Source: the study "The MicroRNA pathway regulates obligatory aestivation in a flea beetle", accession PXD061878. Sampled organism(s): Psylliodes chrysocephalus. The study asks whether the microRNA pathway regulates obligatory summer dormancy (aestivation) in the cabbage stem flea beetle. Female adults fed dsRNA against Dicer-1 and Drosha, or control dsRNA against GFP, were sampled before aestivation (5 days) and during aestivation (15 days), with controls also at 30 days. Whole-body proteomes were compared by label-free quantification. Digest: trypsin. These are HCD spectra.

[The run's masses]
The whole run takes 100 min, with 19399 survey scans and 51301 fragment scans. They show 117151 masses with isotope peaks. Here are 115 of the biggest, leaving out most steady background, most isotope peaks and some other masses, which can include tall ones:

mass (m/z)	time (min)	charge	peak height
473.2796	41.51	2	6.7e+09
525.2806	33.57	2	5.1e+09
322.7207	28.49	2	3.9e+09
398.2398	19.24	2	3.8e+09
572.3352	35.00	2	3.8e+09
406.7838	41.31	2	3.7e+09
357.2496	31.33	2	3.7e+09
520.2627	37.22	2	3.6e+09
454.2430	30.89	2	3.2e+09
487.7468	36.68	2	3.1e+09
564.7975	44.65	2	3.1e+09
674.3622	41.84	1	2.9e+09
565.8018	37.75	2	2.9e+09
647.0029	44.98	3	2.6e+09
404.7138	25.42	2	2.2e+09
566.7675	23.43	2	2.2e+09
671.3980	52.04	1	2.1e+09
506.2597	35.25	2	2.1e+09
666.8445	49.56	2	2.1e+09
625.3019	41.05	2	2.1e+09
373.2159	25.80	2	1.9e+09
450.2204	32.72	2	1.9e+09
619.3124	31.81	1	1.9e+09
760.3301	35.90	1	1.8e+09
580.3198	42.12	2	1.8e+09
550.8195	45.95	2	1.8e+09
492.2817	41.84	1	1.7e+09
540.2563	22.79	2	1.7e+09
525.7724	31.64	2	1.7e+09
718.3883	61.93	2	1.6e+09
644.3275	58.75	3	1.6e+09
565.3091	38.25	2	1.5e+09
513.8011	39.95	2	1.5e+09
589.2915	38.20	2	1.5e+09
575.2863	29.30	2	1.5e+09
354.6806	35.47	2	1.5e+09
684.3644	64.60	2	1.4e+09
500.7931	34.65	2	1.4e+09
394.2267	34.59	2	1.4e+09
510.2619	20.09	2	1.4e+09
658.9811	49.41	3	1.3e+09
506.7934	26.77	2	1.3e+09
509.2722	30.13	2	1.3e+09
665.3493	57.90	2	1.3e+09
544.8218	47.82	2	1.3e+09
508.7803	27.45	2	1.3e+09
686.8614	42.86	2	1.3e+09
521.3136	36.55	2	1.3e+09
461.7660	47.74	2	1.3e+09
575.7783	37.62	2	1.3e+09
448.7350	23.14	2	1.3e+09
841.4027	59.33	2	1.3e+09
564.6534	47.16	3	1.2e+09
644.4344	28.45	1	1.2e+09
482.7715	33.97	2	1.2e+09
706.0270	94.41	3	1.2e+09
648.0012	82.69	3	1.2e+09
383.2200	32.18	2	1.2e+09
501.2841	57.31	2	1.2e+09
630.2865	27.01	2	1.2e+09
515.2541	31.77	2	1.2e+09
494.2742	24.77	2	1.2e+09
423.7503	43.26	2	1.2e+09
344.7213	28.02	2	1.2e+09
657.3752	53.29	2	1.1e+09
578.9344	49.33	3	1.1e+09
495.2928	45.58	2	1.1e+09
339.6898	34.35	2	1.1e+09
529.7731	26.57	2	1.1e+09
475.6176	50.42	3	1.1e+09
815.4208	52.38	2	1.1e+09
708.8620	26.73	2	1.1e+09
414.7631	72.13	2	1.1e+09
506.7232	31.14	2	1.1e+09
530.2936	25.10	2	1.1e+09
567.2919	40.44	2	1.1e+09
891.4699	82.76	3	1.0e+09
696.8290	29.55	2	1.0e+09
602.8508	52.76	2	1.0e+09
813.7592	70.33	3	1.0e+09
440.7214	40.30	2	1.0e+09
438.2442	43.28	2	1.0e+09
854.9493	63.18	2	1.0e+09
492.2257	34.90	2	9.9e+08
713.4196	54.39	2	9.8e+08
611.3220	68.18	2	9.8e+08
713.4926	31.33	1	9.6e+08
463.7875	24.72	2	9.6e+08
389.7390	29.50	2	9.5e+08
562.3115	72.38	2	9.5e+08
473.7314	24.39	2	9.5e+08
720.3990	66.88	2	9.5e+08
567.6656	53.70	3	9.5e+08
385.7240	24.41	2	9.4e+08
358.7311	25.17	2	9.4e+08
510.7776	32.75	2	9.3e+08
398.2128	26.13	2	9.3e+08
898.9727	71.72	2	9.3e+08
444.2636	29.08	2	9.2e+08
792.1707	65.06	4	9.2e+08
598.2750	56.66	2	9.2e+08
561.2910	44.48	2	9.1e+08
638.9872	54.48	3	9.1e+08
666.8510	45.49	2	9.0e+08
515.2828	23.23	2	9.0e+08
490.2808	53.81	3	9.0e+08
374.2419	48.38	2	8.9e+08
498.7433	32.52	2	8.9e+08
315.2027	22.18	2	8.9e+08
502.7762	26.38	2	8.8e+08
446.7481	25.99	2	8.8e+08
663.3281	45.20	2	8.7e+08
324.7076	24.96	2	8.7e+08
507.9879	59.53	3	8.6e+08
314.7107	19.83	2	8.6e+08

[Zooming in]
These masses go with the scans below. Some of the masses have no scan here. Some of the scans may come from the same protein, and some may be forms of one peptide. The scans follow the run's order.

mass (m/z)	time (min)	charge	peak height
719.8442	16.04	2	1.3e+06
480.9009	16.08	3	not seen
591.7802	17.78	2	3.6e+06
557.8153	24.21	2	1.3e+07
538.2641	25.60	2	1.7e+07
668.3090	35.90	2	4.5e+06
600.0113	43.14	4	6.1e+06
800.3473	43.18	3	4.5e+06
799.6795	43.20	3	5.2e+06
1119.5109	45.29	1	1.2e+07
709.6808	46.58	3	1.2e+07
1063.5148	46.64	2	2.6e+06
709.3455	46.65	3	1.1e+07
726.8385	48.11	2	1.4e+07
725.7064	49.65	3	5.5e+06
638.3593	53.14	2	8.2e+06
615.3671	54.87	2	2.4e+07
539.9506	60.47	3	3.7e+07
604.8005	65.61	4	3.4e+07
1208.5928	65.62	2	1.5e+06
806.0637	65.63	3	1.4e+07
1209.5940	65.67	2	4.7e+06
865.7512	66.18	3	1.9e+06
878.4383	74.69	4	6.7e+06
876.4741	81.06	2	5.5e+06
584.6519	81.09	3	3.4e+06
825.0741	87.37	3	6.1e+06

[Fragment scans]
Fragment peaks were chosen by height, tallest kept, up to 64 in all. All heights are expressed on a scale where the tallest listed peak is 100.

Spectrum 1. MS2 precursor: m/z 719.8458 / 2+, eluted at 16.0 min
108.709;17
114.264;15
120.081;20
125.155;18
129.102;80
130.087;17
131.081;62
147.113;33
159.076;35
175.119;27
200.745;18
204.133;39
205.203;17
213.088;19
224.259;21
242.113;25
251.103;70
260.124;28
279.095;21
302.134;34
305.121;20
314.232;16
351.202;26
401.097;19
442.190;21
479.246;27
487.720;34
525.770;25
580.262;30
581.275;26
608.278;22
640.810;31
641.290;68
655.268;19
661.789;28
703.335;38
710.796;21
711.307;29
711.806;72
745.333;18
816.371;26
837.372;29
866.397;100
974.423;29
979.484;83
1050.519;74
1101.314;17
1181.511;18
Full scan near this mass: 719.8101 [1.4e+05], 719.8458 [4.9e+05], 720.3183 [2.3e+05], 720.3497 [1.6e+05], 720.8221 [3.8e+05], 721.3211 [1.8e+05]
Possible sequences:
1. SATEALYSHSGSTK | 0.99
Ion assignments:
| m/z | ion |
|---|---|
| 147.113 | y1 |
| 479.246 | y5 |
| 703.335 | y7 |
| 866.397 | y8 |
| 979.484 | y9 |
| 1050.519 | y10 |
| 525.770 | y10^2+ |
| 640.810 | y12^2+ |
| 159.076 | b2 |
| 260.124 | b3 |
| 129.102 | y1-H2O |
| 130.087 | y1-NH3 |
| 581.275 | y11-H2O^2+ |
| 242.113 | b3-H2O |
| 442.190 | b5-H2O |
| 131.081 | a2 |
| 302.134 | int. ATE |

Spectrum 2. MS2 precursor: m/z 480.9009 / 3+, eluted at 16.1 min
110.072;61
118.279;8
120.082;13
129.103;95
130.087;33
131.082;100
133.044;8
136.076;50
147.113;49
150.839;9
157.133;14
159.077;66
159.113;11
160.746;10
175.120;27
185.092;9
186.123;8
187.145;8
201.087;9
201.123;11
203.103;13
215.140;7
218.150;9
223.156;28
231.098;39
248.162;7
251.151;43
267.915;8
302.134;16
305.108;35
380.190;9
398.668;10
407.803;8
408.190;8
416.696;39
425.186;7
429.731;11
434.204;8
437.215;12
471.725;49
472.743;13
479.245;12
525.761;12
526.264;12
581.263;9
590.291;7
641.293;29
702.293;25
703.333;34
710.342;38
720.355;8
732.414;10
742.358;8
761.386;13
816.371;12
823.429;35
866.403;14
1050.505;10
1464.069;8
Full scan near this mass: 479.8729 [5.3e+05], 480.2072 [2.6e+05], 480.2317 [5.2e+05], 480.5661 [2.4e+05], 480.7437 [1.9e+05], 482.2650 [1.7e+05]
Possible sequences:
1. SATEALYSHSGSTK at M+2 | 0.99
Ion assignments:
| m/z | ion |
|---|---|
| 147.113 | y1 |
| 248.162 | y2 |
| 479.245 | y5 |
| 703.333 | y7 |
| 866.403 | y8 |
| 1050.505 | y10 |
| 525.761 | y10^2+ |
| 590.291 | y11^2+ |
| 159.077 | b2 |
| 129.103 | y1-H2O |
| 130.087 | y1-NH3 |
| 425.186 | y8-NH3^2+ |
| 471.725 | b9-H2O^2+ |
| 131.082 | a2 |
| 201.087 | int. EA |
| 203.103 | int. TE-CO |
| 231.098 | int. TE |
| 302.134 | int. ATE |
| 110.072 | Imm-H |
| 136.076 | Imm-Y |
| 526.264 | y10^2+ M+1 |

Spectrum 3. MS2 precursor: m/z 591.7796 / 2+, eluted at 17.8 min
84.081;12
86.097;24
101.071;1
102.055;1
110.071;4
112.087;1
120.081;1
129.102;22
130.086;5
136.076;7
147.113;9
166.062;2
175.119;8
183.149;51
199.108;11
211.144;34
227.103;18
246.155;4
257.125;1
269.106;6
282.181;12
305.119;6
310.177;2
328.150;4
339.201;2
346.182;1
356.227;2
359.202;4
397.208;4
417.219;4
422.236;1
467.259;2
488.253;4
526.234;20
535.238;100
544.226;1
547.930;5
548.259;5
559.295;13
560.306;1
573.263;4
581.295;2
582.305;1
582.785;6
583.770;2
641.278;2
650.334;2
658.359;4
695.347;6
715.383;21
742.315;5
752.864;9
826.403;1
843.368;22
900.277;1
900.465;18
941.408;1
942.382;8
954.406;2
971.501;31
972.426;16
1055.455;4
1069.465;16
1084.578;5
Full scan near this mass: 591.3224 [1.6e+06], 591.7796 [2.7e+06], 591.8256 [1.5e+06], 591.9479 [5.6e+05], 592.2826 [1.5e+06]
Possible sequences:
1. IPETTDESYK | 0.99
Ion assignments:
| m/z | ion |
|---|---|
| 147.113 | y1 |
| 310.177 | y2 |
| 397.208 | y3 |
| 641.278 | y5 |
| 843.368 | y7 |
| 972.426 | y8 |
| 1069.465 | y9 |
| 535.238 | y9^2+ |
| 211.144 | b2 |
| 129.102 | y1-H2O |
| 130.086 | y1-NH3 |
| 954.406 | y8-H2O |
| 526.234 | y9-H2O^2+ |
| 183.149 | a2 |
| 199.108 | int. PE-CO |
| 227.103 | int. PE |
| 328.150 | int. PET |
| 544.226 | int. PETTD |
| 84.081 | Imm-K-NH3 |
| 86.097 | Imm-L/I |
| 102.055 | Imm-E |
| 136.076 | Imm-Y |

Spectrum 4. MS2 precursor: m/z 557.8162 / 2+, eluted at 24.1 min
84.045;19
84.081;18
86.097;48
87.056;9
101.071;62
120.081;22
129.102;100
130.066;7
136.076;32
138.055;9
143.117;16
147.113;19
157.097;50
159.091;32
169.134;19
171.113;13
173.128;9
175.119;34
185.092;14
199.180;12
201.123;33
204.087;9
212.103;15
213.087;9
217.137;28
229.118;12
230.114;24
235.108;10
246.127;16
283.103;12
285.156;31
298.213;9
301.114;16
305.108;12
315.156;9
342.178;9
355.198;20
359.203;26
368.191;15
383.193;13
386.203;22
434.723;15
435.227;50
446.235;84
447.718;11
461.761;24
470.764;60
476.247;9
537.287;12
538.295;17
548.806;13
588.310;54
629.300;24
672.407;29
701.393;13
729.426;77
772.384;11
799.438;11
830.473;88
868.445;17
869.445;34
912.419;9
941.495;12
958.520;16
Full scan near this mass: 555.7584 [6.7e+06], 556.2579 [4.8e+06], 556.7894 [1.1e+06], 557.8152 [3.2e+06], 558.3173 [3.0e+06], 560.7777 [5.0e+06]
Possible sequences:
1. GVQTGIISPSR | 0.99
Ion assignments:
| m/z | ion |
|---|---|
| 175.119 | y1 |
| 359.203 | y3 |
| 446.235 | y4 |
| 672.407 | y6 |
| 729.426 | y7 |
| 830.473 | y8 |
| 157.097 | b2 |
| 285.156 | b3 |
| 386.203 | b4 |
| 342.178 | y3-NH3 |
| 470.764 | y9-H2O^2+ |
| 368.191 | b4-H2O |
| 538.295 | b6-H2O |
| 129.102 | a2 |
| 548.806 | p-H2O^2+ |
| 143.117 | int. GI-CO |
| 171.113 | int. GI |
| 173.128 | int. IS-CO |
| 185.092 | int. SP |
| 201.123 | int. IS |
| 212.103 | int. QT-H2O |
| 230.114 | int. QT |
| 84.045 | Imm-Q-NH3 |
| 86.097 | Imm-L/I |
| 101.071 | Imm-Q |

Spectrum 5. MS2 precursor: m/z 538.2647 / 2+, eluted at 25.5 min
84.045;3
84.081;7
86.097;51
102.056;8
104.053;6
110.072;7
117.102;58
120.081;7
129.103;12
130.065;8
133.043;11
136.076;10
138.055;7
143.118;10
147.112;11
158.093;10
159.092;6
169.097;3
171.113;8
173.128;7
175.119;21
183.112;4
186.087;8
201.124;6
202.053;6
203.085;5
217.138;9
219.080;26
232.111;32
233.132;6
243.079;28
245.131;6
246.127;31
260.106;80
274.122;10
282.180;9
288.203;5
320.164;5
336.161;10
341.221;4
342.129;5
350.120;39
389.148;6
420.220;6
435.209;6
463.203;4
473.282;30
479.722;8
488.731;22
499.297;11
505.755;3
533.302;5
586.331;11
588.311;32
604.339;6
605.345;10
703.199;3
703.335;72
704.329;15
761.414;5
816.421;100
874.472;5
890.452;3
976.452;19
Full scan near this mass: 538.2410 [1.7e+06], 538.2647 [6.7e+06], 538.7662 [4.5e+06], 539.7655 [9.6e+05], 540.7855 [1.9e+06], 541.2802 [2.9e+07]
Possible sequences:
1. VC(+57.02)LDDGQLR | 0.99
Ion assignments:
| m/z | ion |
|---|---|
| 175.119 | y1 |
| 288.203 | y2 |
| 473.282 | y4 |
| 588.311 | y5 |
| 703.335 | y6 |
| 816.421 | y7 |
| 976.452 | y8 |
| 488.731 | y8^2+ |
| 260.106 | b2 |
| 158.093 | y1-NH3 |
| 479.722 | y8-H2O^2+ |
| 232.111 | a2 |
| 186.087 | int. GQ |
| 246.127 | int. C(+57.02)L-CO |
| 274.122 | int. C(+57.02)L |
| 389.148 | int. C(+57.02)LD |
| 84.045 | Imm-Q-NH3 |
| 86.097 | Imm-L/I |
| 133.043 | Imm-C(cam) |

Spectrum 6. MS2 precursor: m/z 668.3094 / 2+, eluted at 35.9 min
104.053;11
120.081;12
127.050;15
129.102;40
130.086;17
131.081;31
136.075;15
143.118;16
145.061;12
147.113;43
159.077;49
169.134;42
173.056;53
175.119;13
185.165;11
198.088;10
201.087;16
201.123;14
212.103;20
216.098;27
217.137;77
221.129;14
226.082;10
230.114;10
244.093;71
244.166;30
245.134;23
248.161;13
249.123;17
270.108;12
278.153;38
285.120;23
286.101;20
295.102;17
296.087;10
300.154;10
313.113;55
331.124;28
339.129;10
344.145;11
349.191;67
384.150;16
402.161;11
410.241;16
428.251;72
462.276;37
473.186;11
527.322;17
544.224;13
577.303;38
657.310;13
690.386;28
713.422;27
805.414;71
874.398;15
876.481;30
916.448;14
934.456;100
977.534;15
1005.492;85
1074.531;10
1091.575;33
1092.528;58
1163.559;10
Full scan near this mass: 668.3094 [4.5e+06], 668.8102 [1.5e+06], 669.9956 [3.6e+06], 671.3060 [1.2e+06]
Possible sequences:
1. GDASAEDIDIAMK | 0.99
Ion assignments:
| m/z | ion |
|---|---|
| 147.113 | y1 |
| 278.153 | y2 |
| 349.191 | y3 |
| 462.276 | y4 |
| 577.303 | y5 |
| 690.386 | y6 |
| 805.414 | y7 |
| 934.456 | y8 |
| 1005.492 | y9 |
| 1092.528 | y10 |
| 1163.559 | y11 |
| 173.056 | b2 |
| 244.093 | b3 |
| 331.124 | b4 |
| 402.161 | b5 |
| 129.102 | y1-H2O |
| 130.086 | y1-NH3 |
| 916.448 | y8-H2O |
| 226.082 | b3-H2O |
| 313.113 | b4-H2O |
| 384.150 | b5-H2O |
| 145.061 | a2 |
| 216.098 | a3 |
| 131.081 | int. AS-CO |
| 159.077 | int. AS |
| 201.087 | int. AE |
| 212.103 | int. ASA-H2O |
| 230.114 | int. ASA |
| 300.154 | int. DIA |
| 344.145 | int. DID |
| 473.186 | int. EDID |
| 104.053 | Imm-M |
Likely co-fragmented peptide: IMNTYSVVPSPK, charge 2, m/z 668.35; its peaks: y2 244.166, y4 428.251, y5 527.322, y7 713.422, y8 876.481, y9 977.534, y10 1091.575

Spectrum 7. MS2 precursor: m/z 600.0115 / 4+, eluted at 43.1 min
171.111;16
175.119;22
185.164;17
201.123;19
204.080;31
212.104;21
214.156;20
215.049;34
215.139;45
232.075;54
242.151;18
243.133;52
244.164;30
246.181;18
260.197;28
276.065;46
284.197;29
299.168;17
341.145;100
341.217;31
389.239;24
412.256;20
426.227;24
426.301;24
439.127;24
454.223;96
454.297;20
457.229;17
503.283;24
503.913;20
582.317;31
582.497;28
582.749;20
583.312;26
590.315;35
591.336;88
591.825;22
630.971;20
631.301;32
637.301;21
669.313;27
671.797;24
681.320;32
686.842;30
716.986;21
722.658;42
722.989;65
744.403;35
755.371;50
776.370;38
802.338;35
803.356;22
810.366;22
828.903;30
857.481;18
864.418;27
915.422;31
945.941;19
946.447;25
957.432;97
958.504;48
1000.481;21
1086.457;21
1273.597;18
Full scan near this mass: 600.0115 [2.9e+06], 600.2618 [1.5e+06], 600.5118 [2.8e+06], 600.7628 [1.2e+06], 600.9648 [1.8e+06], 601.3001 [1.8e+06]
Possible sequences:
1. AC(+57.02)C(+57.02)DYAFHVC(+57.02)LSHWSEQVK | 0.99
Ion assignments:
| m/z | ion |
|---|---|
| 246.181 | y2 |
| 503.283 | y4 |
| 590.315 | y5 |
| 457.229 | y7^2+ |
| 1000.481 | y8 |
| 1273.597 | y10 |
| 637.301 | y10^2+ |
| 686.842 | y11^2+ |
| 755.371 | y12^2+ |
| 503.913 | y12^3+ |
| 828.903 | y13^2+ |
| 864.418 | y14^2+ |
| 945.941 | y15^2+ |
| 630.971 | y15^3+ |
| 669.313 | y16^3+ |
| 722.658 | y17^3+ |
| 232.075 | b2 |
| 204.080 | a2 |
| 439.127 | int. C(+57.02)DY |
| 631.301 | y15^3+ M+1 |
| 722.989 | y17^3+ M+1 |
| 946.447 | y15^2+ M+1 |

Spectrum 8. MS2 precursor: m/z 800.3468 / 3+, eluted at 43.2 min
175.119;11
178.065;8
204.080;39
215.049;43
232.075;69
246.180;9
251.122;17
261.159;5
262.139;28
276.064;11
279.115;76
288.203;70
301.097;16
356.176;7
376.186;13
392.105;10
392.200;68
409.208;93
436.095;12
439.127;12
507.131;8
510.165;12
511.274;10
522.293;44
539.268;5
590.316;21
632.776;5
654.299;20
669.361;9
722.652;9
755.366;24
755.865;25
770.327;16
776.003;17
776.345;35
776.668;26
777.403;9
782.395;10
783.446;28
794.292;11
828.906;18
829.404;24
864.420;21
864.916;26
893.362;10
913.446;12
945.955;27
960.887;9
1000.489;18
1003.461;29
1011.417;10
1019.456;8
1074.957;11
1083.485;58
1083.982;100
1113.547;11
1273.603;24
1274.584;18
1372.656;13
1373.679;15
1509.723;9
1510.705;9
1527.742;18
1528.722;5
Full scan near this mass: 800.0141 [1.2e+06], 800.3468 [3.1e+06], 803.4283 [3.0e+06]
Possible sequences:
1. AC(+57.02)C(+57.02)DYAFHVC(+57.02)LSHWSEQVK at M+2 | 0.99
Ion assignments:
| m/z | ion |
|---|---|
| 246.180 | y2 |
| 590.316 | y5 |
| 913.446 | y7 |
| 1000.489 | y8 |
| 1113.547 | y9 |
| 1273.603 | y10 |
| 1372.656 | y11 |
| 1509.723 | y12 |
| 755.366 | y12^2+ |
| 828.906 | y13^2+ |
| 864.420 | y14^2+ |
| 945.955 | y15^2+ |
| 1003.461 | y16^2+ |
| 1083.485 | y17^2+ |
| 722.652 | y17^3+ |
| 776.003 | y18^3+ |
| 232.075 | b2 |
| 392.105 | b3 |
| 507.131 | b4 |
| 1074.957 | y17-NH3^2+ |
| 204.080 | a2 |
| 436.095 | int. C(+57.02)C(+57.02)D |
| 439.127 | int. C(+57.02)DY |
| 510.165 | int. C(+57.02)DYA |
| 755.865 | y12^2+ M+1 |
| 829.404 | y13^2+ M+1 |
| 864.916 | y14^2+ M+1 |
| 1083.982 | y17^2+ M+1 |

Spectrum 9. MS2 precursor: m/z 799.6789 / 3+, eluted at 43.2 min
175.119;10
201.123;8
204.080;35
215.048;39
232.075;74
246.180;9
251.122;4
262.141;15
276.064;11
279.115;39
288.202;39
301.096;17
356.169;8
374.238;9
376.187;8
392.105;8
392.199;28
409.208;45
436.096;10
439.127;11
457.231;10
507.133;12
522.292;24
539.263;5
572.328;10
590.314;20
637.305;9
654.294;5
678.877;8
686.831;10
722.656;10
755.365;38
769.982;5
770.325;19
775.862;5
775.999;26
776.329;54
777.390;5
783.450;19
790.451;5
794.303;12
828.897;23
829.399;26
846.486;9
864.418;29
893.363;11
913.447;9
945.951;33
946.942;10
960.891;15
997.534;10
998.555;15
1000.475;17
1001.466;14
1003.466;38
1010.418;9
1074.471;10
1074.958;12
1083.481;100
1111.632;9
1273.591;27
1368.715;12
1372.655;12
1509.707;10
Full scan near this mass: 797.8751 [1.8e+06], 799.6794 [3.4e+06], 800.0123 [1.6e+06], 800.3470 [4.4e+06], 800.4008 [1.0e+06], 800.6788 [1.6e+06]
The same neutral mass as scan 7, at another charge and at about the same time. Shared peaks include scan 7's y10, y10^2+, y11^2+, y12^2+, y13^2+, y14^2+, y15^2+ and y17^3+.
Possible sequences:
1. AC(+57.02)C(+57.02)DYAFHVC(+57.02)LSHWSEQVK | 0.99
Ion assignments:
| m/z | ion |
|---|---|
| 246.180 | y2 |
| 374.238 | y3 |
| 590.314 | y5 |
| 913.447 | y7 |
| 457.231 | y7^2+ |
| 1000.475 | y8 |
| 1273.591 | y10 |
| 637.305 | y10^2+ |
| 1372.655 | y11 |
| 686.831 | y11^2+ |
| 1509.707 | y12 |
| 755.365 | y12^2+ |
| 828.897 | y13^2+ |
| 864.418 | y14^2+ |
| 945.951 | y15^2+ |
| 1003.466 | y16^2+ |
| 1083.481 | y17^2+ |
| 722.656 | y17^3+ |
| 775.999 | y18^3+ |
| 232.075 | b2 |
| 392.105 | b3 |
| 507.133 | b4 |
| 1074.471 | y17-H2O^2+ |
| 1074.958 | y17-NH3^2+ |
| 204.080 | a2 |
| 201.123 | int. LS |
| 276.064 | int. C(+57.02)D |
| 356.169 | int. AFH |
| 436.096 | int. C(+57.02)C(+57.02)D |
| 439.127 | int. C(+57.02)DY |
| 776.329 | y18^3+ M+1 |
| 829.399 | y13^2+ M+1 |

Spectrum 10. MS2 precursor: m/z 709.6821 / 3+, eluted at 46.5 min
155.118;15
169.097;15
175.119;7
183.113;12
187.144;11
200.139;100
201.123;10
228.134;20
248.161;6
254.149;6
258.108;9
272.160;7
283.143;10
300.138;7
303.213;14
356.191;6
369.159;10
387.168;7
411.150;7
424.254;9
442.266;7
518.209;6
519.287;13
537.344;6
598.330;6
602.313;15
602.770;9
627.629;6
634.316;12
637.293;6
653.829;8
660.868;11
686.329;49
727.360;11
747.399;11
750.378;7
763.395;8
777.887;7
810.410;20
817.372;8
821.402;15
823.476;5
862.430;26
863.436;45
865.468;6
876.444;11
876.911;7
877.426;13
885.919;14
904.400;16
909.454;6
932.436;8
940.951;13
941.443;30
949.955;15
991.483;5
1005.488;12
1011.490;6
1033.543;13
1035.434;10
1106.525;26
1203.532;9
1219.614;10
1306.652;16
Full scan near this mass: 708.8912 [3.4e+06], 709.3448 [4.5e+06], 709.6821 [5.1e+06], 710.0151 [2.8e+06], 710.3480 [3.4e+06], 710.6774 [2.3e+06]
Possible sequences:
1. NIQESTFSLTEELDTDRK at M+1 | 0.99
Ion assignments:
| m/z | ion |
|---|---|
| 303.213 | y2 |
| 519.287 | y4 |
| 634.316 | y5 |
| 747.399 | y6 |
| 876.444 | y7 |
| 1005.488 | y8 |
| 1106.525 | y9 |
| 1219.614 | y10 |
| 1306.652 | y11 |
| 653.829 | y11^2+ |
| 727.360 | y12^2+ |
| 777.887 | y13^2+ |
| 821.402 | y14^2+ |
| 885.919 | y15^2+ |
| 949.955 | y16^2+ |
| 228.134 | b2 |
| 356.191 | b3 |
| 876.911 | y15-H2O^2+ |
| 940.951 | y16-H2O^2+ |
| 941.443 | y16-NH3^2+ |
| 200.139 | a2 |
| 183.113 | int. SL-H2O |
| 201.123 | int. SL |
| 258.108 | int. QE |

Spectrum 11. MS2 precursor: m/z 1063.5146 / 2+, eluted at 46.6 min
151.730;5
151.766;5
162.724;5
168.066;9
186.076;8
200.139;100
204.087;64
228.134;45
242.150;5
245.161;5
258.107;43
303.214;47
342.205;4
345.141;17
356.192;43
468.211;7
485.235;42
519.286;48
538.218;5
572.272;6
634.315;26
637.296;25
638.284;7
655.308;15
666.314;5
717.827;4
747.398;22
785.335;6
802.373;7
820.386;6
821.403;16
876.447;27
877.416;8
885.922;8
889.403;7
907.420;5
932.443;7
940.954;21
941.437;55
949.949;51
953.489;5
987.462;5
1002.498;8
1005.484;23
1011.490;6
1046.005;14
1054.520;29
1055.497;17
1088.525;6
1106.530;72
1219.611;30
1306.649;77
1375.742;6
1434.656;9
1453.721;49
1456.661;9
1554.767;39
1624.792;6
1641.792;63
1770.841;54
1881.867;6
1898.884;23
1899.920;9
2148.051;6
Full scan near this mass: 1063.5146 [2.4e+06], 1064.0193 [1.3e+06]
Possible sequences:
1. NIQESTFSLTEELDTDRK | 0.99
Ion assignments:
| m/z | ion |
|---|---|
| 303.214 | y2 |
| 519.286 | y4 |
| 634.315 | y5 |
| 747.398 | y6 |
| 876.447 | y7 |
| 1005.484 | y8 |
| 1106.530 | y9 |
| 1219.611 | y10 |
| 1306.649 | y11 |
| 1453.721 | y12 |
| 1554.767 | y13 |
| 1641.792 | y14 |
| 821.403 | y14^2+ |
| 1770.841 | y15 |
| 885.922 | y15^2+ |
| 1898.884 | y16 |
| 949.949 | y16^2+ |
| 228.134 | b2 |
| 356.192 | b3 |
| 485.235 | b4 |
| 572.272 | b5 |
| 820.386 | b7 |
| 907.420 | b8 |
| 987.462 | y8-H2O |
| 1088.525 | y9-H2O |
| 877.416 | y15-NH3^2+ |
| 1881.867 | y16-NH3 |
| 940.954 | y16-H2O^2+ |
| 941.437 | y16-NH3^2+ |
| 468.211 | b4-NH3 |
| 655.308 | b6-H2O |
| 802.373 | b7-H2O |
| 889.403 | b8-H2O |
| 1002.498 | b9-H2O |
| 200.139 | a2 |
| 1054.520 | p-H2O^2+ |
| 242.150 | int. IQ |
| 258.107 | int. QE |
| 345.141 | int. QES |

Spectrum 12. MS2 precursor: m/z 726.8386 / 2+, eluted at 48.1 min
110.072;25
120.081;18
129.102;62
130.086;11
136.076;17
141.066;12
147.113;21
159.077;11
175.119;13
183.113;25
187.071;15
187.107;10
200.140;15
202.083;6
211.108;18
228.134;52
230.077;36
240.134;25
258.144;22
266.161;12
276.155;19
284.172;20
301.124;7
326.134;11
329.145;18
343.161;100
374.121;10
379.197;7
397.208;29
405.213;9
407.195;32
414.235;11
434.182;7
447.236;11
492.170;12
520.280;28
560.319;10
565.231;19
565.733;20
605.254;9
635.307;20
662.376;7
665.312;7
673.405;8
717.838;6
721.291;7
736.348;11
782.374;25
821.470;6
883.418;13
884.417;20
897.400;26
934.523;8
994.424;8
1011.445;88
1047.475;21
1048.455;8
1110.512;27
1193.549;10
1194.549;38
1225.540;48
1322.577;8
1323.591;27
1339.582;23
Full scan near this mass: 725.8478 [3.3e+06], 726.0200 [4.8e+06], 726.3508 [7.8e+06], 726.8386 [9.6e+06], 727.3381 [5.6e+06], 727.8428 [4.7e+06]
Possible sequences:
1. INDVNDFDLMEK | 0.99
Ion assignments:
| m/z | ion |
|---|---|
| 147.113 | y1 |
| 276.155 | y2 |
| 407.195 | y3 |
| 520.280 | y4 |
| 635.307 | y5 |
| 782.374 | y6 |
| 897.400 | y7 |
| 1011.445 | y8 |
| 1110.512 | y9 |
| 1225.540 | y10 |
| 1339.582 | y11 |
| 228.134 | b2 |
| 343.161 | b3 |
| 129.102 | y1-H2O |
| 130.086 | y1-NH3 |
| 258.144 | y2-H2O |
| 994.424 | y8-NH3 |
| 211.108 | b2-NH3 |
| 326.134 | b3-NH3 |
| 200.140 | a2 |
| 717.838 | p-H2O^2+ |
| 202.083 | int. ND-CO |
| 230.077 | int. ND |
| 329.145 | int. NDV |
| 492.170 | int. NDFD |
| 120.081 | Imm-F |

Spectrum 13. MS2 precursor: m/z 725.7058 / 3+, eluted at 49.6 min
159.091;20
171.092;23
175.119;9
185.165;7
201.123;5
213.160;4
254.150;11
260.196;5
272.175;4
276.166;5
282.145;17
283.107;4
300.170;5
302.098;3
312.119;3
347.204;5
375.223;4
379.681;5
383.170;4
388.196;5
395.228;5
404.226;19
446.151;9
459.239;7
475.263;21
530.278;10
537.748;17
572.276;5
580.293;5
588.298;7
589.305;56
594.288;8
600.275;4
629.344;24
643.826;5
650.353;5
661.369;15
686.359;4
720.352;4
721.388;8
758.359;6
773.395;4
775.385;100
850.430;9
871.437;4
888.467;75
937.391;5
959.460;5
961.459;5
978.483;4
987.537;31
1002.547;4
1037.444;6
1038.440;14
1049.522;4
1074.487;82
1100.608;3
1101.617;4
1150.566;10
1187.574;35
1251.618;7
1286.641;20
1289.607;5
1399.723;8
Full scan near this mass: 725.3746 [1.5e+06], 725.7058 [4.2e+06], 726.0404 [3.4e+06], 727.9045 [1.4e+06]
Possible sequences:
1. KGC(+57.02)IAVGSDADIVIWNAGATR at M+1 | 0.99
Ion assignments:
| m/z | ion |
|---|---|
| 175.119 | y1 |
| 276.166 | y2 |
| 347.204 | y3 |
| 404.226 | y4 |
| 475.263 | y5 |
| 589.305 | y6 |
| 775.385 | y7 |
| 388.196 | y7^2+ |
| 888.467 | y8 |
| 987.537 | y9 |
| 459.239 | b4 |
| 530.278 | b5 |
| 629.344 | b6 |
| 773.395 | b8 |
| 959.460 | b10 |
| 1074.487 | b11 |
| 537.748 | b11^2+ |
| 1187.574 | b12 |
| 594.288 | b12^2+ |
| 1286.641 | b13 |
| 643.826 | b13^2+ |
| 1399.723 | b14 |
| 850.430 | b16^2+ |
| 572.276 | y6-NH3 |
| 758.359 | y7-NH3 |
| 379.681 | y7-NH3^2+ |
| 871.437 | y8-NH3 |
| 185.165 | int. IV-CO |
| 213.160 | int. IV |
| 272.175 | int. IW-CO |
| 300.170 | int. IW |
| 302.098 | int. DAD |
| 159.091 | Imm-W |

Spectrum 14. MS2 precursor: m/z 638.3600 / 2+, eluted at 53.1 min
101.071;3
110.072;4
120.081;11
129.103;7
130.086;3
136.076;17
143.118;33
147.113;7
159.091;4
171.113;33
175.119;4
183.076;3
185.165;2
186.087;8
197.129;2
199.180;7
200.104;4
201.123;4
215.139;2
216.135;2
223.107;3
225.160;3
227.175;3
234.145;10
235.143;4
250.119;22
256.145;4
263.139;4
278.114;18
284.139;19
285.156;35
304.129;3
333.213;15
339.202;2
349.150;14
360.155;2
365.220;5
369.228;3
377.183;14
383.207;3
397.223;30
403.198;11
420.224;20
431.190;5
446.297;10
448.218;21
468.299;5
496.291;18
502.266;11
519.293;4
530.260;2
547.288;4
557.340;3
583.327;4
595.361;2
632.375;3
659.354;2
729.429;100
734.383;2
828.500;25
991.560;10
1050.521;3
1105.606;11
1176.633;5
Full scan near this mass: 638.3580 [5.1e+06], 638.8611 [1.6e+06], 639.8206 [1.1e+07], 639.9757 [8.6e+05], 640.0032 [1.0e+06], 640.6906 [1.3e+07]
Possible sequences:
1. VANYVPWIVSK | 0.99
Ion assignments:
| m/z | ion |
|---|---|
| 147.113 | y1 |
| 234.145 | y2 |
| 333.213 | y3 |
| 446.297 | y4 |
| 632.375 | y5 |
| 729.429 | y6 |
| 365.220 | y6^2+ |
| 828.500 | y7 |
| 991.560 | y8 |
| 1105.606 | y9 |
| 1176.633 | y10 |
| 171.113 | b2 |
| 285.156 | b3 |
| 448.218 | b4 |
| 547.288 | b5 |
| 129.103 | y1-H2O |
| 130.086 | y1-NH3 |
| 216.135 | y2-H2O |
| 431.190 | b4-NH3 |
| 530.260 | b5-NH3 |
| 143.118 | a2 |
| 420.224 | a4 |
| 519.293 | a5 |
| 186.087 | int. AN |
| 197.129 | int. VP |
| 235.143 | int. YV-CO |
| 250.119 | int. NY-CO |
| 256.145 | int. PW-CO |
| 263.139 | int. YV |
| 278.114 | int. NY |
| 284.139 | int. PW |
| 349.150 | int. ANY |
| 377.183 | int. NYV |
| 383.207 | int. VPW |
| 397.223 | int. PWI |
| 496.291 | int. VPWI |
| 583.327 | int. PWIVS |
| 136.076 | Imm-Y |
| 159.091 | Imm-W |

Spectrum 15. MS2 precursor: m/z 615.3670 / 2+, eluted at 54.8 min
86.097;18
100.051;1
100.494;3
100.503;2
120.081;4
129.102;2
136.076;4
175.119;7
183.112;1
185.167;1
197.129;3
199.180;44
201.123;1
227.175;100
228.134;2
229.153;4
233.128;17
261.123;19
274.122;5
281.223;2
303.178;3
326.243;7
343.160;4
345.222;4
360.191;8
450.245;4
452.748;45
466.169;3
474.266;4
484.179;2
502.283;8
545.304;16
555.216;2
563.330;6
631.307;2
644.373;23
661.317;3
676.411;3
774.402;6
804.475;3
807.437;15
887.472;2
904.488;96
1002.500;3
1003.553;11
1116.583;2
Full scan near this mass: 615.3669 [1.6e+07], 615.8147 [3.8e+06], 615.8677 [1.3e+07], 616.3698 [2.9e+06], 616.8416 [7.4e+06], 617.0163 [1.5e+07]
Possible sequences:
1. LLVPYVAEAVR | 0.99
Ion assignments:
| m/z | ion |
|---|---|
| 175.119 | y1 |
| 345.222 | y3 |
| 474.266 | y4 |
| 545.304 | y5 |
| 644.373 | y6 |
| 807.437 | y7 |
| 904.488 | y8 |
| 452.748 | y8^2+ |
| 1003.553 | y9 |
| 502.283 | y9^2+ |
| 227.175 | b2 |
| 326.243 | b3 |
| 199.180 | a2 |
| 197.129 | int. VP |
| 233.128 | int. PY-CO |
| 261.123 | int. PY |
| 360.191 | int. VPY |
| 631.307 | int. PYVAEA |
| 86.097 | Imm-L/I |
| 136.076 | Imm-Y |

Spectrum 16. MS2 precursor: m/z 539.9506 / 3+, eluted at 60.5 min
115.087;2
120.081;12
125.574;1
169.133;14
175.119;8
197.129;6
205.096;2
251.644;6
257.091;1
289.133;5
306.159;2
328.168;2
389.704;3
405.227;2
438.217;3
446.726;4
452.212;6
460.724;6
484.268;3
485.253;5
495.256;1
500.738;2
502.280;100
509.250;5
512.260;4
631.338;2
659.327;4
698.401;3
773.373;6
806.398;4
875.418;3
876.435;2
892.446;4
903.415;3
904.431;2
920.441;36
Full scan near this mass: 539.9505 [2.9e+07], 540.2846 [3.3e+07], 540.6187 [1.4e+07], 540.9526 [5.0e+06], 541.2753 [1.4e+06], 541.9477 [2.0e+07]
Possible sequences:
1. FGGLHFFNPVPVMR | 0.99
Ion assignments:
| m/z | ion |
|---|---|
| 175.119 | y1 |
| 306.159 | y2 |
| 405.227 | y3 |
| 502.280 | y4 |
| 251.644 | y4^2+ |
| 698.401 | y6 |
| 205.096 | b2 |
| 512.260 | b5 |
| 659.327 | b6 |
| 806.398 | b7 |
| 920.441 | b8 |
| 460.724 | b8^2+ |
| 509.250 | b9^2+ |
| 289.133 | y2-NH3 |
| 484.268 | y4-H2O |
| 485.253 | y4-NH3 |
| 903.415 | b8-NH3 |
| 452.212 | b8-NH3^2+ |
| 500.738 | b9-NH3^2+ |
| 631.338 | a6 |
| 892.446 | a8 |
| 169.133 | int. PV-CO |
| 197.129 | int. PV |
| 328.168 | int. PVM |
| 120.081 | Imm-F |

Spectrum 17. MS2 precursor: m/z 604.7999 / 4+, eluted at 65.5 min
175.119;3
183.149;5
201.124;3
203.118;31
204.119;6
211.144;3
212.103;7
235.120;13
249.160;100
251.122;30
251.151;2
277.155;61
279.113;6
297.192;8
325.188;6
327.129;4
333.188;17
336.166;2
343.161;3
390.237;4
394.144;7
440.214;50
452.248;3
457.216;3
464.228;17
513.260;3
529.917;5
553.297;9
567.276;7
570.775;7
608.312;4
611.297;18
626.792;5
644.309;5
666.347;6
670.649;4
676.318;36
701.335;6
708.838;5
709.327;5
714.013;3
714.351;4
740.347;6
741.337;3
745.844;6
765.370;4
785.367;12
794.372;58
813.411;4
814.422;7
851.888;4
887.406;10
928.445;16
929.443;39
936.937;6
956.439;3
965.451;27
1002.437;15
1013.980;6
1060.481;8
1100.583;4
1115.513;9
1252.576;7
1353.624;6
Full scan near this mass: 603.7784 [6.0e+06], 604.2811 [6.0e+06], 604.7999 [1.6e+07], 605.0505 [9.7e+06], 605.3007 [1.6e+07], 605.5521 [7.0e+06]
Possible sequences:
1. YILPGGIDPHTHLDFEFMGTR | 0.99
Ion assignments:
| m/z | ion |
|---|---|
| 175.119 | y1 |
| 333.188 | y3 |
| 464.228 | y4 |
| 611.297 | y5 |
| 740.347 | y6 |
| 887.406 | y7 |
| 1002.437 | y8 |
| 1115.513 | y9 |
| 1252.576 | y10 |
| 626.792 | y10^2+ |
| 1353.624 | y11 |
| 745.844 | y12^2+ |
| 794.372 | y13^2+ |
| 529.917 | y13^3+ |
| 851.888 | y14^2+ |
| 936.937 | y16^2+ |
| 965.451 | y17^2+ |
| 1013.980 | y18^2+ |
| 676.318 | y18^3+ |
| 714.013 | y19^3+ |
| 277.155 | b2 |
| 390.237 | b3 |
| 714.351 | b19^3+ |
| 785.367 | y13-H2O^2+ |
| 956.439 | y17-H2O^2+ |
| 249.160 | a2 |
| 183.149 | int. LP-CO |
| 211.144 | int. LP |
| 212.103 | int. PGG |
| 235.120 | int. PH |
| 251.151 | int. HL |
| 325.188 | int. LPGG |
| 336.166 | int. PHT |
| 343.161 | int. GGID |
| 440.214 | int. PGGID |
| 701.335 | int. PHTHLD |

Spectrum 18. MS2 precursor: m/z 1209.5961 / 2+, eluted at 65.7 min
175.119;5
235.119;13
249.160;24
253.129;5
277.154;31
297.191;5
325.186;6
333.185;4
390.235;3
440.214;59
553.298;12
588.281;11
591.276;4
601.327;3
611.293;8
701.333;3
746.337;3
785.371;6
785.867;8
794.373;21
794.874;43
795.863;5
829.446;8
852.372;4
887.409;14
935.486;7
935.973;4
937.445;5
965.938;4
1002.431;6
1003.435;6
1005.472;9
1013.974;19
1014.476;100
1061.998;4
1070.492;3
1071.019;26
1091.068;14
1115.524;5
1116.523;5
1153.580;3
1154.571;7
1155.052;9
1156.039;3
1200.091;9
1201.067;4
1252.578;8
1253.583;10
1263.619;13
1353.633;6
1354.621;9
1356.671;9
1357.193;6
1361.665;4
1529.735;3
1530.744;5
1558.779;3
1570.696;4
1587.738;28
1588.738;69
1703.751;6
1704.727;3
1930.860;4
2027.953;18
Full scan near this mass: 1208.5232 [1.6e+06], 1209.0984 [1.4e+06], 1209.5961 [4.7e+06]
Possible sequences:
1. YILPGGIDPHTHLDFEFMGTR at M+2 | 0.99
Ion assignments:
| m/z | ion |
|---|---|
| 175.119 | y1 |
| 333.185 | y3 |
| 611.293 | y5 |
| 887.409 | y7 |
| 1002.431 | y8 |
| 1115.524 | y9 |
| 1252.578 | y10 |
| 1353.633 | y11 |
| 1587.738 | y13 |
| 794.373 | y13^2+ |
| 1013.974 | y18^2+ |
| 277.154 | b2 |
| 390.235 | b3 |
| 601.327 | b6 |
| 829.446 | b8 |
| 1071.019 | b19^2+ |
| 1570.696 | y13-NH3 |
| 785.371 | y13-H2O^2+ |
| 785.867 | y13-NH3^2+ |
| 1005.472 | y18-NH3^2+ |
| 1061.998 | b19-H2O^2+ |
| 249.160 | a2 |
| 1200.091 | p-NH3^2+ |
| 325.186 | int. LPGG |
| 440.214 | int. PGGID |
| 701.333 | int. PHTHLD |
| 794.874 | y13^2+ M+1 |
| 1003.435 | y8 M+1 |
| 1014.476 | y18^2+ M+1 |
| 1116.523 | y9 M+1 |
| 1253.583 | y10 M+1 |
| 1588.738 | y13 M+1 |

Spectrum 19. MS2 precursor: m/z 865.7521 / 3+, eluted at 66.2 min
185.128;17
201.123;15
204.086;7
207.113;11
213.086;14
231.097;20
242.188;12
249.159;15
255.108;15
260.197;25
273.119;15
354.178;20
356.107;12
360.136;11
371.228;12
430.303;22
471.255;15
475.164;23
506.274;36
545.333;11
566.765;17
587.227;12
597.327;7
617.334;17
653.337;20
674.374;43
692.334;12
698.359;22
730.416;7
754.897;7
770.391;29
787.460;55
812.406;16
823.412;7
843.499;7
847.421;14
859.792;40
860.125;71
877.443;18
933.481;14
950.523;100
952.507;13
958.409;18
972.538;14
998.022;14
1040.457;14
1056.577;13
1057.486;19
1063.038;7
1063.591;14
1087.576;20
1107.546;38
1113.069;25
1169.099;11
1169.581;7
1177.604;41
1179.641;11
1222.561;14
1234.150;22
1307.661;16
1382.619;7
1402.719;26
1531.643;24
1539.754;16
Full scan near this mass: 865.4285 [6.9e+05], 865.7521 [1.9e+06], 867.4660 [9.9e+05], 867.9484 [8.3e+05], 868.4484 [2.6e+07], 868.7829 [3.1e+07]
Possible sequences:
1. NGTVVNEEDVTEEDIYIEDGIIK at M+1 | 0.99
Ion assignments:
| m/z | ion |
|---|---|
| 260.197 | y2 |
| 430.303 | y4 |
| 545.333 | y5 |
| 674.374 | y6 |
| 787.460 | y7 |
| 950.523 | y8 |
| 1063.591 | y9 |
| 1307.661 | y11 |
| 273.119 | b3 |
| 471.255 | b5 |
| 958.409 | b9 |
| 1057.486 | b10 |
| 1531.643 | b14 |
| 242.188 | y2-H2O |
| 933.481 | y8-NH3 |
| 255.108 | b3-H2O |
| 354.178 | b4-H2O |
| 1040.457 | b10-NH3 |

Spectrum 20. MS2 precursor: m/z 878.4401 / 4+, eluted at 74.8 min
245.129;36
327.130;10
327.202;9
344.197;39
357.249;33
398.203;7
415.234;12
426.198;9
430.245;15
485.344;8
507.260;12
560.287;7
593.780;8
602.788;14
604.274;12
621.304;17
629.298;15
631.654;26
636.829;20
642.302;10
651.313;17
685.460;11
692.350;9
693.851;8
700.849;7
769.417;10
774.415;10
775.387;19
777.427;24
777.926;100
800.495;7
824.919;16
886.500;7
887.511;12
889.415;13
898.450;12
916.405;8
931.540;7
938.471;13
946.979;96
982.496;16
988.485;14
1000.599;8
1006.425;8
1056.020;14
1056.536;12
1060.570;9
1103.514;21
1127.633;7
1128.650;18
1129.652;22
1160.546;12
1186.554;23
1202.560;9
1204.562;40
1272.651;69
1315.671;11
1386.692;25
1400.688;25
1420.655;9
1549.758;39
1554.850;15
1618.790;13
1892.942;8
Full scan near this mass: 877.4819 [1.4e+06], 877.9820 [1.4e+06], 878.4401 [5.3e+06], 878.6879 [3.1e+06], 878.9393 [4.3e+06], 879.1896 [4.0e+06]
Possible sequences:
1. VVEGYGHFVDTPVFAPFVYNPDEMDSLKPIK | 0.99
Ion assignments:
| m/z | ion |
|---|---|
| 357.249 | y3 |
| 485.344 | y4 |
| 685.460 | y6 |
| 800.495 | y7 |
| 1060.570 | y9 |
| 1272.651 | y11 |
| 636.829 | y11^2+ |
| 1386.692 | y12 |
| 693.851 | y12^2+ |
| 1549.758 | y13 |
| 775.387 | y13^2+ |
| 824.919 | y14^2+ |
| 898.450 | y15^2+ |
| 1892.942 | y16 |
| 946.979 | y16^2+ |
| 631.654 | y16^3+ |
| 982.496 | y17^2+ |
| 1056.020 | y18^2+ |
| 889.415 | b8 |
| 988.485 | b9 |
| 1103.514 | b10 |
| 1204.562 | b11 |
| 602.788 | b11^2+ |
| 651.313 | b12^2+ |
| 1400.688 | b13 |
| 700.849 | b13^2+ |
| 1618.790 | b15 |
| 938.471 | y16-NH3^2+ |
| 1186.554 | b11-H2O |
| 593.780 | b11-H2O^2+ |
| 642.302 | b12-H2O^2+ |
| 245.129 | int. PF |
| 327.130 | int. NPD |
| 344.197 | int. PVF |
| 415.234 | int. PVFA |
| 507.260 | int. PFVY |
| 621.304 | int. PFVYN |

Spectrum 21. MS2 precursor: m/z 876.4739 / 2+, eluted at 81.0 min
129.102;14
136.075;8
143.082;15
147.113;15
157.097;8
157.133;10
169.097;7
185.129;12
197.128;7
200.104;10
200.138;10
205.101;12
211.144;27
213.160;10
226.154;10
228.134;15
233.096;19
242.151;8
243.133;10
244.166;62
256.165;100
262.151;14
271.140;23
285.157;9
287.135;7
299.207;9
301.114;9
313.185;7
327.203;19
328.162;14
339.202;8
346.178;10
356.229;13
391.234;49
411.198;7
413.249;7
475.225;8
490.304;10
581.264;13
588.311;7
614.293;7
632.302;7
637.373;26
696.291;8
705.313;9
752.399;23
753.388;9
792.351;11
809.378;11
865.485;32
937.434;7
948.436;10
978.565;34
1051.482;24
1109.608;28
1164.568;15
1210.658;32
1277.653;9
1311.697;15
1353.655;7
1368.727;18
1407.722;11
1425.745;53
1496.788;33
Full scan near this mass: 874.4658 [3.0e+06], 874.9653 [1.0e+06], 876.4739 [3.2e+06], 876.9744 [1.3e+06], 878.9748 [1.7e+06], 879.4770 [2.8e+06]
Possible sequences:
1. AAIAGGTTMIIDFVFPK | 0.99
Ion assignments:
| m/z | ion |
|---|---|
| 147.113 | y1 |
| 244.166 | y2 |
| 391.234 | y3 |
| 490.304 | y4 |
| 637.373 | y5 |
| 752.399 | y6 |
| 865.485 | y7 |
| 978.565 | y8 |
| 1109.608 | y9 |
| 1210.658 | y10 |
| 1311.697 | y11 |
| 1368.727 | y12 |
| 1425.745 | y13 |
| 1496.788 | y14 |
| 143.082 | b2 |
| 256.165 | b3 |
| 327.203 | b4 |
| 129.102 | y1-H2O |
| 226.154 | y2-H2O |
| 299.207 | a4 |
| 157.133 | int. AI-CO |
| 185.129 | int. AI |
| 205.101 | int. TM-CO |
| 233.096 | int. TM |
| 242.151 | int. IAG |
| 287.135 | int. AGGT |
| 346.178 | int. TMI |

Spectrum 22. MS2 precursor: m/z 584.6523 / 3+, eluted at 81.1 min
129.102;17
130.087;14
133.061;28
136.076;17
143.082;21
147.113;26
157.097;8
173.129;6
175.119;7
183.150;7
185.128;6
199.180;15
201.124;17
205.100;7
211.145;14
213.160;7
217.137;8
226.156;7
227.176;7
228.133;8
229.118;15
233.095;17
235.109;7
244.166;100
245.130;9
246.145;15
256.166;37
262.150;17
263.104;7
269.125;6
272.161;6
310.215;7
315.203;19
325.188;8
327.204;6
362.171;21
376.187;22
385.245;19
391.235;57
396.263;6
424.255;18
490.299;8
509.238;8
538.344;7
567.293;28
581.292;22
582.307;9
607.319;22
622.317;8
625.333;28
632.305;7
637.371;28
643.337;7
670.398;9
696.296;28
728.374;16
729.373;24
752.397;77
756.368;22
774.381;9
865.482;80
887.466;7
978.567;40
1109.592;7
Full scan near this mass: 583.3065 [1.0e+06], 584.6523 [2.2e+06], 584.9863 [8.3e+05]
The same neutral mass as scan 21, at another charge and at about the same time. The peaks in common include that scan's y1, y2, y3, y4, y5, y6, y7 and y8.
Possible sequences:
1. AAIAGGTTMIIDFVFPK | 0.99
Ion assignments:
| m/z | ion |
|---|---|
| 147.113 | y1 |
| 244.166 | y2 |
| 391.235 | y3 |
| 490.299 | y4 |
| 637.371 | y5 |
| 752.397 | y6 |
| 865.482 | y7 |
| 978.567 | y8 |
| 143.082 | b2 |
| 256.166 | b3 |
| 327.204 | b4 |
| 643.337 | b8 |
| 774.381 | b9 |
| 887.466 | b10 |
| 129.102 | y1-H2O |
| 130.087 | y1-NH3 |
| 226.156 | y2-H2O |
| 625.333 | b8-H2O |
| 756.368 | b9-H2O |
| 185.128 | int. AI |
| 199.180 | int. II-CO |
| 201.124 | int. ID-CO |
| 205.100 | int. TM-CO |
| 217.137 | int. MI-CO |
| 227.176 | int. II |
| 229.118 | int. ID |
| 233.095 | int. TM |
| 235.109 | int. DF-CO |
| 245.130 | int. MI |
| 263.104 | int. DF |
| 362.171 | int. DFV |
| 376.187 | int. IDF |
| 509.238 | int. DFVF |

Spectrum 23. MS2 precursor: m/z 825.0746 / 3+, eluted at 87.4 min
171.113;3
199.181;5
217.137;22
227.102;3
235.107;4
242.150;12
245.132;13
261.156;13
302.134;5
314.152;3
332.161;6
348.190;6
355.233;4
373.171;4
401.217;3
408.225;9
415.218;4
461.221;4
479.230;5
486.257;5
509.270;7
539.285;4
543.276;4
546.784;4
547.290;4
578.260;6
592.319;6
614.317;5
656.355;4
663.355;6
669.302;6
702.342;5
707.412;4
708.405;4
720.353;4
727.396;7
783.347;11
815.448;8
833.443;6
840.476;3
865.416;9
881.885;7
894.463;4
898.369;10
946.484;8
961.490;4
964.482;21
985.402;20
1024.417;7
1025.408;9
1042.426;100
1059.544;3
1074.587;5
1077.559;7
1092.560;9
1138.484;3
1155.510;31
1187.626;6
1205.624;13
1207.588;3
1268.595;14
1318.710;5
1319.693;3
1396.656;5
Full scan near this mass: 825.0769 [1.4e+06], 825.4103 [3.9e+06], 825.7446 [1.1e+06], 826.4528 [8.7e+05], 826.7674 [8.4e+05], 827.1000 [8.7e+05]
Possible sequences:
1. LMSFLASDVLQLIGSDNC(+57.02)TFNK | 0.99
Ion assignments:
| m/z | ion |
|---|---|
| 261.156 | y2 |
| 408.225 | y3 |
| 509.270 | y4 |
| 669.302 | y5 |
| 783.347 | y6 |
| 898.369 | y7 |
| 985.402 | y8 |
| 1042.426 | y9 |
| 1155.510 | y10 |
| 578.260 | y10^2+ |
| 1268.595 | y11 |
| 1396.656 | y12 |
| 245.132 | b2 |
| 332.161 | b3 |
| 479.230 | b4 |
| 592.319 | b5 |
| 663.355 | b6 |
| 865.416 | b8 |
| 964.482 | b9 |
| 1077.559 | b10 |
| 1205.624 | b11 |
| 1318.710 | b12 |
| 1024.417 | y9-H2O |
| 1025.408 | y9-NH3 |
| 1138.484 | y10-NH3 |
| 314.152 | b3-H2O |
| 461.221 | b4-H2O |
| 1059.544 | b10-H2O |
| 1187.626 | b11-H2O |
| 217.137 | a2 |
| 171.113 | int. IG |
| 235.107 | int. SF |
| 242.150 | int. LQ |
| 302.134 | int. SDV |
| 348.190 | int. SFL |
| 355.233 | int. LQL |
| 373.171 | int. ASDV |
| 415.218 | int. SDVL |

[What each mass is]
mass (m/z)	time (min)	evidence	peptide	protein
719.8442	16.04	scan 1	SATEALYSHSGSTK	dihydropyrimidinase (A0A9P0CP27)
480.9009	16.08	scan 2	SATEALYSHSGSTK at M+2	dihydropyrimidinase (A0A9P0CP27)
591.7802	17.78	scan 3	IPETTDESYK	3-hydroxyacyl-CoA dehydrogenase (A0A9P0CJ37)
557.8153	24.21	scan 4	GVQTGIISPSR	dihydropyrimidinase (A0A9P0CP27)
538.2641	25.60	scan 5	VC(+57.02)LDDGQLR	dihydropyrimidinase (A0A9P0CP27)
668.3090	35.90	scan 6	GDASAEDIDIAMK	3-hydroxyacyl-CoA dehydrogenase (A0A9P0CJ37)
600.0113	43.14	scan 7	AC(+57.02)C(+57.02)DYAFHVC(+57.02)LSHWSEQVK	dihydropyrimidinase (A0A9P0CP27)
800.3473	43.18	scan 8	AC(+57.02)C(+57.02)DYAFHVC(+57.02)LSHWSEQVK at M+2	dihydropyrimidinase (A0A9P0CP27)
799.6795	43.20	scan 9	AC(+57.02)C(+57.02)DYAFHVC(+57.02)LSHWSEQVK	dihydropyrimidinase (A0A9P0CP27)
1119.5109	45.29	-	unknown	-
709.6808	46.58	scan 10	NIQESTFSLTEELDTDRK at M+1	dihydropyrimidinase (A0A9P0CP27)
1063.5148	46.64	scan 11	NIQESTFSLTEELDTDRK	dihydropyrimidinase (A0A9P0CP27)
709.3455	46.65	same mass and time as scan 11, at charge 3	NIQESTFSLTEELDTDRK	dihydropyrimidinase (A0A9P0CP27)
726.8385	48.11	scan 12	INDVNDFDLMEK	dihydropyrimidinase (A0A9P0CP27)
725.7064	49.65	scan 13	KGC(+57.02)IAVGSDADIVIWNAGATR at M+1	dihydropyrimidinase (A0A9P0CP27)
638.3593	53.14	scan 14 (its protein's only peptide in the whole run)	VANYVPWIVSK	CLIP domain-containing serine protease (A0A9P0D596) (rests on one peptide)
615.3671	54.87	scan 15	LLVPYVAEAVR	3-hydroxyacyl-CoA dehydrogenase (A0A9P0CJ37)
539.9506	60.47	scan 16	FGGLHFFNPVPVMR	3-hydroxyacyl-CoA dehydrogenase (A0A9P0CJ37)
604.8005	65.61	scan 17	YILPGGIDPHTHLDFEFMGTR	dihydropyrimidinase (A0A9P0CP27)
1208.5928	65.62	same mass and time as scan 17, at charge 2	YILPGGIDPHTHLDFEFMGTR	dihydropyrimidinase (A0A9P0CP27)
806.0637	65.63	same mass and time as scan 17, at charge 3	YILPGGIDPHTHLDFEFMGTR	dihydropyrimidinase (A0A9P0CP27)
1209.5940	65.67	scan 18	YILPGGIDPHTHLDFEFMGTR at M+2	dihydropyrimidinase (A0A9P0CP27)
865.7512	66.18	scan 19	NGTVVNEEDVTEEDIYIEDGIIK at M+1	dihydropyrimidinase (A0A9P0CP27)
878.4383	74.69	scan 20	VVEGYGHFVDTPVFAPFVYNPDEMDSLKPIK	dihydropyrimidinase (A0A9P0CP27)
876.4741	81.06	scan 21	AAIAGGTTMIIDFVFPK	dihydropyrimidinase (A0A9P0CP27)
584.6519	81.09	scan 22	AAIAGGTTMIIDFVFPK	dihydropyrimidinase (A0A9P0CP27)
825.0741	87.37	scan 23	LMSFLASDVLQLIGSDNC(+57.02)TFNK	a variant or close relative of dihydropyrimidinase (A0A9P0CP27)

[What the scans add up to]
- Scans 1, 2, 4, 5, 7, 8, 9, 10, 11, 12, 13, 17, 18, 19, 20, 21, 22 and 23: 12 peptides of dihydropyrimidinase (PSYICH_LOCUS6754, A0A9P0CP27) or of its close relatives.
- Scans 3, 6, 15 and 16: 4 peptides of 3-hydroxyacyl-CoA dehydrogenase (PSYICH_LOCUS2114, A0A9P0CJ37). These scans cover residues 162-175, 182-191, 218-228 and 233-245 of its 311 residues.